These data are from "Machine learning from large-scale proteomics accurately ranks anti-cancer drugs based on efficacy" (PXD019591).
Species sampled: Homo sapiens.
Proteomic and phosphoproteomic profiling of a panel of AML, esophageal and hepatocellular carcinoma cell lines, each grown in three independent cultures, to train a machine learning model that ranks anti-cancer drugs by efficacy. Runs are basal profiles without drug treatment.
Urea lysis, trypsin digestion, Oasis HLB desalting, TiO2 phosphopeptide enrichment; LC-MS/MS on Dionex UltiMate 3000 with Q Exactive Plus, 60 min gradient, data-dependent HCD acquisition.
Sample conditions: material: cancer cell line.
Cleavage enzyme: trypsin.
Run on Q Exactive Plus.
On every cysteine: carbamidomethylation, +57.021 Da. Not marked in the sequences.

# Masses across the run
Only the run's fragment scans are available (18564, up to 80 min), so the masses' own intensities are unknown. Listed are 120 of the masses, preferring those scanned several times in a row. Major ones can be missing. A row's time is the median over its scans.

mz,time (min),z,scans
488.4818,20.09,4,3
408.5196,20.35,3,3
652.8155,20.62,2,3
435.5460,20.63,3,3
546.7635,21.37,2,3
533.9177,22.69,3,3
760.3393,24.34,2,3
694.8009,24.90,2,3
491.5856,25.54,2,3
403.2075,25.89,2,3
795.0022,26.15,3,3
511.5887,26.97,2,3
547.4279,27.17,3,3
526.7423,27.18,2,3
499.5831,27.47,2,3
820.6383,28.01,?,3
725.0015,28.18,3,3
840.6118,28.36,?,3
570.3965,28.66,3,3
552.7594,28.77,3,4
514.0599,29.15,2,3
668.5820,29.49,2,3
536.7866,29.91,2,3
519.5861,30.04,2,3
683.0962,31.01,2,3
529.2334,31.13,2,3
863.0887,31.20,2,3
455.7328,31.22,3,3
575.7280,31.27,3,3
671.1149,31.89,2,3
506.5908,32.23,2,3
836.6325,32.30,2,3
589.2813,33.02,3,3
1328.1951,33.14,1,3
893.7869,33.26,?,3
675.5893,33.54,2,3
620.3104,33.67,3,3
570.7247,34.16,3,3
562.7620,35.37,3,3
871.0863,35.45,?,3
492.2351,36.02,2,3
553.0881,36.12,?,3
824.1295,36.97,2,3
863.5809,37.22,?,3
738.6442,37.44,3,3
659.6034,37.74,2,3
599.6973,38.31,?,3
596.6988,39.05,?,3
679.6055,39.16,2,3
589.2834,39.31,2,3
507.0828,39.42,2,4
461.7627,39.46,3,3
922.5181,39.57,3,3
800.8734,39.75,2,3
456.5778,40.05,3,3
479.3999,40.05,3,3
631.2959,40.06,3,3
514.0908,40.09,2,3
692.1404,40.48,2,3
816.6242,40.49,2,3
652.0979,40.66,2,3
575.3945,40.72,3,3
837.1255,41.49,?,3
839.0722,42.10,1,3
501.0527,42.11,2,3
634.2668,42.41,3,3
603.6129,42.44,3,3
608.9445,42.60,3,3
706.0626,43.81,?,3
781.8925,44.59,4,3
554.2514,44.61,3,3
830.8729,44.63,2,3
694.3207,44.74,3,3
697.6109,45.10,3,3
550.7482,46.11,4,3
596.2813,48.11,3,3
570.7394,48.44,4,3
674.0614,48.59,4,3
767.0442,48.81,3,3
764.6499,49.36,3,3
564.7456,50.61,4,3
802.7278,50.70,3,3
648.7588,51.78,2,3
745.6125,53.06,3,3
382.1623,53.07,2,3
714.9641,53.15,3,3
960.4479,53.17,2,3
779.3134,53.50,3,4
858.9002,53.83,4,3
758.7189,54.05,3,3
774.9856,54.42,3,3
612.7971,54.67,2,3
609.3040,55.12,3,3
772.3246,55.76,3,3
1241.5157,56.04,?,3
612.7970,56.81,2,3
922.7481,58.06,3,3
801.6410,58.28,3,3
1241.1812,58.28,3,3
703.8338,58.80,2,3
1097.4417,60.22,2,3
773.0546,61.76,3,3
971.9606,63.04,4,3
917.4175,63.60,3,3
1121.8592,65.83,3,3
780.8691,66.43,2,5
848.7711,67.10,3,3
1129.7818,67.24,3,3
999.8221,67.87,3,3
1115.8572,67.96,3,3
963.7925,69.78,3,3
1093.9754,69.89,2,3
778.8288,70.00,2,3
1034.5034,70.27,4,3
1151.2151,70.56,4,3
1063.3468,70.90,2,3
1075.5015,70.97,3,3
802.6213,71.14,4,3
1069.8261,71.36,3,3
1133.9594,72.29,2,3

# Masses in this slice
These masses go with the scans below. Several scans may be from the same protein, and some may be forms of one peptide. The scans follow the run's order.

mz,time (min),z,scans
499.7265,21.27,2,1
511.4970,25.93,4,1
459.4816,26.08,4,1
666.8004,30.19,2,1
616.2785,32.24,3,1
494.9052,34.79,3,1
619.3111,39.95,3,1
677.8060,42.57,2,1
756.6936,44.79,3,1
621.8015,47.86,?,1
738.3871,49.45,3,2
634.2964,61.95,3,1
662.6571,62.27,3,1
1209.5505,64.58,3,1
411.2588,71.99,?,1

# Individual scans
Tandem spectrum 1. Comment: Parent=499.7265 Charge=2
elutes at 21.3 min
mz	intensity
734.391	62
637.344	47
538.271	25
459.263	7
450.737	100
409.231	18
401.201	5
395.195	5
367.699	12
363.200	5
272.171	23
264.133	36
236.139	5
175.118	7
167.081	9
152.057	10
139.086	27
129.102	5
Potential peptides:
  S[Phospho]PPVEHPR 99%
Ion assignments: b2-H3PO4 at 167.081, y1 at 175.118, b3-H3PO4 at 264.133, y2 at 272.171, b4-H3PO4 at 363.200, y6 2+ at 367.699, y3 at 409.231, precursor-H3PO4 2+ at 450.737, y4 at 538.271, y5 at 637.344, y6 at 734.391

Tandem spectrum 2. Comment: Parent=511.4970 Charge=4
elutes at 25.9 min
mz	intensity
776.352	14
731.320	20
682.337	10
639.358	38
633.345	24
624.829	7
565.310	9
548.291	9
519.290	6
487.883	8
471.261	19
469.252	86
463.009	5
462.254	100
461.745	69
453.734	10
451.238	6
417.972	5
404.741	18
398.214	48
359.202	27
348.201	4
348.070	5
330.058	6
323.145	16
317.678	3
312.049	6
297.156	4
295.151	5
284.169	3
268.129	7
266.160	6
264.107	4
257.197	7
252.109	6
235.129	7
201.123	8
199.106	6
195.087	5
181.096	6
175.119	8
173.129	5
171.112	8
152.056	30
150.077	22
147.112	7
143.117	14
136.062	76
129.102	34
Potential peptides:
  KKS[Phospho]S[Phospho]SEAKPTSLGLAGGHK 25%
  KKS[Phospho]SS[Phospho]EAKPTSLGLAGGHK 25%
  KKSS[Phospho]S[Phospho]EAKPTSLGLAGGHK 20%
These differ only in where the modification sits.
Ion assignments, taking the likeliest candidate: b2 2+ at 129.102, LG-CO internal at 143.117, y1 at 147.112, LG internal at 171.112, SL-CO internal at 173.129, PT-H2O internal at 181.096, GH internal at 195.087, PT internal at 199.106, SL internal at 201.123, y5 2+ at 235.129, GGH internal at 252.109, b2 at 257.197, y2-H2O at 266.160, y2 at 284.169, AGGH internal at 323.145, y4 at 398.214, y10-NH3 2+ at 462.254, y5 at 469.252, b13 3+ at 487.883, y11 2+ at 519.290, y6-NH3 at 565.310, y7 at 639.358, b13-H3PO4 2+ at 682.337, b13 2+ at 731.320

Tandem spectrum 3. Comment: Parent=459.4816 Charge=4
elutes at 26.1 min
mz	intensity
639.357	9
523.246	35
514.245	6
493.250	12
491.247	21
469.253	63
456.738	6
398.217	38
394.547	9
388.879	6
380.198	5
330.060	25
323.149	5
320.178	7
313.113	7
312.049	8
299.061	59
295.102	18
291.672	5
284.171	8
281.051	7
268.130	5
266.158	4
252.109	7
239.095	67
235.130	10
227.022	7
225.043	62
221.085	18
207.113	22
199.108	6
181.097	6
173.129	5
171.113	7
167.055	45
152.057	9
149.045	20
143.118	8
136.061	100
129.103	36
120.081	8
Potential peptides:
  KSSSEAKPTS[Phospho]LGLAGGHK 30%
  KSSSEAKPT[Phospho]SLGLAGGHK 25%
  KSSS[Phospho]EAKPTSLGLAGGHK 15%
  KSS[Phospho]SEAKPTSLGLAGGHK 10%
These differ only in where the modification sits.
Ion assignments, taking the likeliest candidate: y1-H2O at 129.103, b2-NH3 at 199.108, y5 2+ at 235.130, y2 at 284.171, y6 2+ at 291.672, y7 2+ at 320.178, y4 at 398.217, y5 at 469.253, b10-H3PO4 2+ at 493.250, y7 at 639.357

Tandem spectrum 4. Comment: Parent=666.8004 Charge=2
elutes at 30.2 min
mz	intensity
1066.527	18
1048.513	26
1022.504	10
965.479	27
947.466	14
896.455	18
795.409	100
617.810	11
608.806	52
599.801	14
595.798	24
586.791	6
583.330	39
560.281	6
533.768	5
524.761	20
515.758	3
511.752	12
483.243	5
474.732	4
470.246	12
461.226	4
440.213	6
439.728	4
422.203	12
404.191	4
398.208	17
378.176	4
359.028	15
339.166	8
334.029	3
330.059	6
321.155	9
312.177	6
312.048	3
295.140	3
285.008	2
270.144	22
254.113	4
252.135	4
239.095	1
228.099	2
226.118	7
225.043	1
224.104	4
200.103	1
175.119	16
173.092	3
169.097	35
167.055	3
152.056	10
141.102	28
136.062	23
Potential peptides:
  PATST[Phospho]PDLASHR 55%
  PATS[Phospho]TPDLASHR 45%
These differ only in where the modification sits.
Ion assignments, taking the likeliest candidate: a2 at 141.102, b2 at 169.097, AT internal at 173.092, y1 at 175.119, b3-H2O at 252.135, b3 at 270.144, y2 at 312.177, b4-H2O at 339.166, y7 2+ at 398.208, y8-H3PO4 2+ at 439.728, b5-H3PO4 at 440.213, y4 at 470.246, y9-H3PO4 2+ at 483.243, y10-H3PO4 2+ at 533.768, y5 at 583.330, precursor-H3PO4 2+ at 617.810, y7 at 795.409, y9-H3PO4 at 965.479, y10-H3PO4 at 1066.527

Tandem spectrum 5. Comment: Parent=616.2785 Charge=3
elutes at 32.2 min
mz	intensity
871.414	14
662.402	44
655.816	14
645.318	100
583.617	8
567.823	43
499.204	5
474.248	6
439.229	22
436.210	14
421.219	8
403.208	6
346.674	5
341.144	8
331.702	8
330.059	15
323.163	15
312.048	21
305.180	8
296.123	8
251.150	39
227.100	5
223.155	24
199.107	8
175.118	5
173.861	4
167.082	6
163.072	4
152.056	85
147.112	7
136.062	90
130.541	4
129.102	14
Potential peptides:
  HLSTPSS[Phospho]VSPEPQDSAK 40%
  HLSTPSSVS[Phospho]PEPQDSAK 25%
  HLSTPS[Phospho]SVSPEPQDSAK 20%
These differ only in where the modification sits.
Ion assignments, taking the likeliest candidate: y1-H2O at 129.102, y1 at 147.112, TP internal at 199.107, a2 at 223.155, PE internal at 227.100, b2 at 251.150, y3 at 305.180, y6 2+ at 323.163, PQD internal at 341.144, b7-H3PO4 2+ at 346.674, b4-H2O at 421.219, y8 2+ at 436.210, b4 at 439.229, precursor-H3PO4 3+ at 583.617, y6 at 645.318, y13-H3PO4 2+ at 655.816, y8 at 871.414

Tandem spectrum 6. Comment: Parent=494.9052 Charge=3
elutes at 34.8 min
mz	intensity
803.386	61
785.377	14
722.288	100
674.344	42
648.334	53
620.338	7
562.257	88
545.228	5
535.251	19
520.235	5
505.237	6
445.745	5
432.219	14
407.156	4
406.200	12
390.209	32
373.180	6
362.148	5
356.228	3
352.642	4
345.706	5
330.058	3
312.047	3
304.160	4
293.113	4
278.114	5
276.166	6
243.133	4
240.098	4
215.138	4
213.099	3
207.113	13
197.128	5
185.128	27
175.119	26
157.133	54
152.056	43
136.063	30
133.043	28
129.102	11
Potential peptides:
  KNYELLCGDNTR 99%
Ion assignments: immonium C(cam) at 133.043, y1 at 175.119, EL-CO internal at 215.138, EL internal at 243.133, y2 at 276.166, NY internal at 278.114, YE internal at 293.113, y6-H2O 2+ at 352.642, y3-NH3 at 373.180, y3 at 390.209, NYE internal at 407.156, y4 at 505.237, b4 at 535.251, y5-NH3 at 545.228, y5 at 562.257, a5 at 620.338, b5 at 648.334, y6 at 722.288

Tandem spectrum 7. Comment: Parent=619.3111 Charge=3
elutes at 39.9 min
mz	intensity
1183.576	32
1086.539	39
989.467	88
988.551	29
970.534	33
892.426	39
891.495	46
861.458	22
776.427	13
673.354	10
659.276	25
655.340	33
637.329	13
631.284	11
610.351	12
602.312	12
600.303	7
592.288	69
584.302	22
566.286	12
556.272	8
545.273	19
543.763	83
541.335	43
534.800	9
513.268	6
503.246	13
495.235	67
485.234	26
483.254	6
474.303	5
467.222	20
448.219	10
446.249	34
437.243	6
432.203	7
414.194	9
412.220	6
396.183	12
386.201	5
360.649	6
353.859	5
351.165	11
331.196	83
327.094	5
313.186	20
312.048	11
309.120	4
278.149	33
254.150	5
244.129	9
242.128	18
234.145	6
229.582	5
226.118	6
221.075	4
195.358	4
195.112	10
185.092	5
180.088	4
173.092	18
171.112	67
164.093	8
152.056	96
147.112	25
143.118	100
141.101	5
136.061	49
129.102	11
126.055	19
Potential peptides:
  AVATSTAAPPPPSS[Phospho]PLPSK 95%
  AVATSTAAPPPPS[Phospho]SPLPSK 5%
These differ only in where the modification sits.
Ion assignments, taking the likeliest candidate: y1-H2O at 129.102, a2 at 143.118, y1 at 147.112, b2 at 171.112, AT internal at 173.092, PS internal at 185.092, PP internal at 195.112, TAA-H2O internal at 226.118, y2 at 234.145, TAA internal at 244.129, y3-H2O at 313.186, y3 at 331.196, b5-H2O at 412.220, y9-H3PO4 2+ at 446.249, y9 2+ at 495.235, b6-H2O at 513.268, y5 at 541.335, y10 2+ at 543.763, b7-H2O at 584.302, y11 2+ at 592.288, b7 at 602.312, y6-H3PO4 at 610.351, b8-H2O at 655.340, PPSS[Phospho]PL internal at 659.276, b8 at 673.354, y9-H3PO4 at 891.495, y8 at 892.426, y10-H3PO4 at 988.551, y9 at 989.467, y10 at 1086.539, y11 at 1183.576

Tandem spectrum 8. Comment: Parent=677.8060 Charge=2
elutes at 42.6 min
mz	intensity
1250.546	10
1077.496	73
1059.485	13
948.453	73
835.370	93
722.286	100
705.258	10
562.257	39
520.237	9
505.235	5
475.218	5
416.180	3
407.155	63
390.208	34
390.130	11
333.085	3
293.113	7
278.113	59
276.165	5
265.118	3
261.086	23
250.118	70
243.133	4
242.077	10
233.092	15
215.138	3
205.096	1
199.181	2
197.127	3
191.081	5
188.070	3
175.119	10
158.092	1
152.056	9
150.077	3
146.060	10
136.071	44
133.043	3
Compared with scan 6, the neutral mass is about 128.10 Da lighter. Recurring here: scan 6's y1, y2, y3, y4, y5 and y6. Moved by the same mass: that scan's b4 to 407.155 (b3 here), b5 to 520.237 (b4 here).
Potential peptides:
  NYELLCGDNTR 99%
Ion assignments: immonium C(cam) at 133.043, y1-NH3 at 158.092, y1 at 175.119, EL-CO internal at 215.138, EL internal at 243.133, a2 at 250.118, b2-NH3 at 261.086, YE-CO internal at 265.118, y2 at 276.165, b2 at 278.113, YE internal at 293.113, CGD internal at 333.085, b3-NH3 at 390.130, y3 at 390.208, b3 at 407.155, y4 at 505.235, b4 at 520.237, y5 at 562.257, y6-NH3 at 705.258, y6 at 722.286, y7 at 835.370, y8 at 948.453, y9-H2O at 1059.485, y9 at 1077.496

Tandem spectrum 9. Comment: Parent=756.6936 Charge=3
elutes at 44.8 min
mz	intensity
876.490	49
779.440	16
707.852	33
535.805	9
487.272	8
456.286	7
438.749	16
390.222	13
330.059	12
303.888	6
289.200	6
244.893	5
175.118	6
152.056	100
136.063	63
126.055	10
Potential peptides:
  YSTLHTQS[Phospho]AEPPPPPEPARI 30%
  YS[Phospho]TLHTQSAEPPPPPEPARI 30%
  YSTLHT[Phospho]QSAEPPPPPEPARI 15%
  YST[Phospho]LHTQSAEPPPPPEPARI 15%
These differ only in where the modification sits.
Ion assignments, taking the likeliest candidate: y7 2+ at 390.222, y8 2+ at 438.749, y4 at 456.286, y9 2+ at 487.272, y10 2+ at 535.805, y7 at 779.440, y8 at 876.490

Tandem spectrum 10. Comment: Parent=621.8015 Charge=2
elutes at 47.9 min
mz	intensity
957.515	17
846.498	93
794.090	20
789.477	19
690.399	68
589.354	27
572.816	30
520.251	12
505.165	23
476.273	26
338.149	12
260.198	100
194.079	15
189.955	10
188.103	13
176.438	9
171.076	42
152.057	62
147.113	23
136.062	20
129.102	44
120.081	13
Potential peptides:
  S[Phospho]TQGVTLTDLK 70%
  ST[Phospho]QGVTLTDLK 25%
These differ only in where the modification sits.
Ion assignments, taking the likeliest candidate: y1-H2O at 129.102, y1 at 147.113, b2-H3PO4 at 171.076, y2 at 260.198, y4 at 476.273, precursor-H3PO4 2+ at 572.816, y5 at 589.354, y6 at 690.399, y7 at 789.477, y8 at 846.498, y9-NH3 at 957.515

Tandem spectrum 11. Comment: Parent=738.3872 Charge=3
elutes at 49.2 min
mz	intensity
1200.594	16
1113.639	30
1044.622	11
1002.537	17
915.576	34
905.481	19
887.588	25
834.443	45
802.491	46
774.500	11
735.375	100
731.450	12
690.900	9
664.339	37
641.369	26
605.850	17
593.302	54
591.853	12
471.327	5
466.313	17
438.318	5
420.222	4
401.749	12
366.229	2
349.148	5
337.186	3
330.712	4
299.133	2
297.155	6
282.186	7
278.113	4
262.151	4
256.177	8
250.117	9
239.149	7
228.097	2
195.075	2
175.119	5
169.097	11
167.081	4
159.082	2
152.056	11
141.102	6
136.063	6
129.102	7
Potential peptides:
  VRPLPPAAIES[Phospho]PAVAAPAYSR 99%
Ion assignments: PA-CO internal at 141.102, PA internal at 169.097, y1 at 175.119, b2-NH3 at 239.149, b2 at 256.177, y2 at 262.151, b5 2+ at 282.186, y5 2+ at 297.155, b6 2+ at 330.712, PPAA internal at 337.186, b7 2+ at 366.229, b8 2+ at 401.749, a4 at 438.318, b4 at 466.313, y5 at 593.302, b12-H3PO4 2+ at 605.850, b13-H3PO4 2+ at 641.369, y6 at 664.339, b14-H3PO4 2+ at 690.900, b7 at 731.450, y7 at 735.375, a8 at 774.500, b8 at 802.491, y8 at 834.443, y9 at 905.481, b9 at 915.576, y10 at 1002.537, b10 at 1044.622, b11-H3PO4 at 1113.639, y12-H3PO4 at 1200.594

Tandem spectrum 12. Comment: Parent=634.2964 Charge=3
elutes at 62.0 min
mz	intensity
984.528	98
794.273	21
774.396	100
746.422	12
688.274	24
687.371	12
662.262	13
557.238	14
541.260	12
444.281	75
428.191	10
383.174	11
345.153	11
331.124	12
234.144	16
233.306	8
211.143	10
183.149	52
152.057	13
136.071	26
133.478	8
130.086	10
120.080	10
Potential peptides:
  ETS[Phospho]FQMLPISNEPISK 55%
  ET[Phospho]SFQMLPISNEPISK 35%
These differ only in where the modification sits.
Ion assignments, taking the likeliest candidate: immonium F at 120.080, y1-NH3 at 130.086, LP-CO internal at 183.149, LP internal at 211.143, y2 at 234.144, SNE internal at 331.124, y4 at 444.281, PISNE internal at 541.260, y6 at 687.371, y7 at 774.396, y9 at 984.528

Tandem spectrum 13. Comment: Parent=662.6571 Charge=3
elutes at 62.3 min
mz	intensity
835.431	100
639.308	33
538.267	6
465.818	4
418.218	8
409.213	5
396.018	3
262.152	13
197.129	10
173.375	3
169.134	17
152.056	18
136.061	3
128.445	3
Potential peptides:
  LATQS[Phospho]NEITIPVTFESR 40%
  LATQSNEIT[Phospho]IPVTFESR 30%
  LAT[Phospho]QSNEITIPVTFESR 20%
These differ only in where the modification sits.
Ion assignments, taking the likeliest candidate: PV-CO internal at 169.134, PV internal at 197.129, y2 at 262.152, y7-H2O 2+ at 409.213, y7 2+ at 418.218, y4 at 538.267, y5 at 639.308, y7 at 835.431

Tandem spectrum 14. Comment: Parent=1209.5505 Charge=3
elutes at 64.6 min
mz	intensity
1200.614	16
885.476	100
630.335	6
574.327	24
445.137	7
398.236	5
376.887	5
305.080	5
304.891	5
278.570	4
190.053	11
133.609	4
Potential peptides:
  [Acetyl]-M[Oxidation]DSAGQDINLNS[Phospho]PNKGLLSDSMTDVPVDTGVAAR 30%
  [Acetyl]-M[Oxidation]DS[Phospho]AGQDINLNSPNKGLLSDSMTDVPVDTGVAAR 15%
  [Acetyl]-M[Oxidation]DSAGQDINLNSPNKGLLS[Phospho]DSMTDVPVDTGVAAR 10%
  [Acetyl]-M[Oxidation]DSAGQDINLNSPNKGLLSDS[Phospho]MTDVPVDTGVAAR 5%
These differ only in where the modification sits.
Ion assignments, taking the likeliest candidate: b1 at 190.053, b2 at 305.080, b4-H2O at 445.137, y6 at 574.327, y9 at 885.476, y12 at 1200.614

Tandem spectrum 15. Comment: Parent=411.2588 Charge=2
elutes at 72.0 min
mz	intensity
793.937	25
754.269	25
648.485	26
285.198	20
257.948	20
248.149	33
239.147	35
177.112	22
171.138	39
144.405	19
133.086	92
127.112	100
Potential peptides: no peptide assigned

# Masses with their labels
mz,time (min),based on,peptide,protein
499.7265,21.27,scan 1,S[Phospho]PPVEHPR,PROSER2
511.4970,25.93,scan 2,KKS[Phospho]S[Phospho]SEAKPTSLGLAGGHK (only a guess),"CIC, if the peptide is right"
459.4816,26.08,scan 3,KSSSEAKPTS[Phospho]LGLAGGHK (only a guess),"CIC, if the peptide is right"
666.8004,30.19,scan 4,PATST[Phospho]PDLASHR (site uncertain),PTPN14
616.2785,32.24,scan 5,HLSTPSS[Phospho]VSPEPQDSAK (site uncertain),ARHGEF12 (or a close relative)
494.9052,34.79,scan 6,KNYELLCGDNTR,"TF of Bos taurus, a contaminant"
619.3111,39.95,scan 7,AVATSTAAPPPPSS[Phospho]PLPSK (site uncertain),UBAP2L
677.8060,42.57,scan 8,NYELLCGDNTR,"TF of Bos taurus, a contaminant"
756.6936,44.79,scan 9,YSTLHTQS[Phospho]AEPPPPPEPARI (site uncertain),CD99L2
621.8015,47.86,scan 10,S[Phospho]TQGVTLTDLK (site uncertain),PPP1R12C
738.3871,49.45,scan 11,VRPLPPAAIES[Phospho]PAVAAPAYSR,HSPB1
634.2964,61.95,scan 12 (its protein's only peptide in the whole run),ETS[Phospho]FQMLPISNEPISK (site uncertain),FLRT3 (rests on one peptide)
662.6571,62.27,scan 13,LATQS[Phospho]NEITIPVTFESR (site uncertain),HSPB1
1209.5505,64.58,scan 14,[Acetyl]-M[Oxidation]DSAGQDINLNS[Phospho]PNKGLLSDSMTDVPVDTGVAAR (only a guess),"TPD52L2, if the peptide is right"
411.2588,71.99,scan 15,no label,-

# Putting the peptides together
- Scans 6 and 8: 2 peptides of Serotransferrin (TF, Q29443, Bos taurus), a common contaminant. These scans cover residues 244-255 of its 704 residues.
- Scans 11 and 13: 2 peptides of Heat shock protein beta-1 (HSPB1, P04792). These scans cover residues 55-75 and 172-188 of its 205 residues.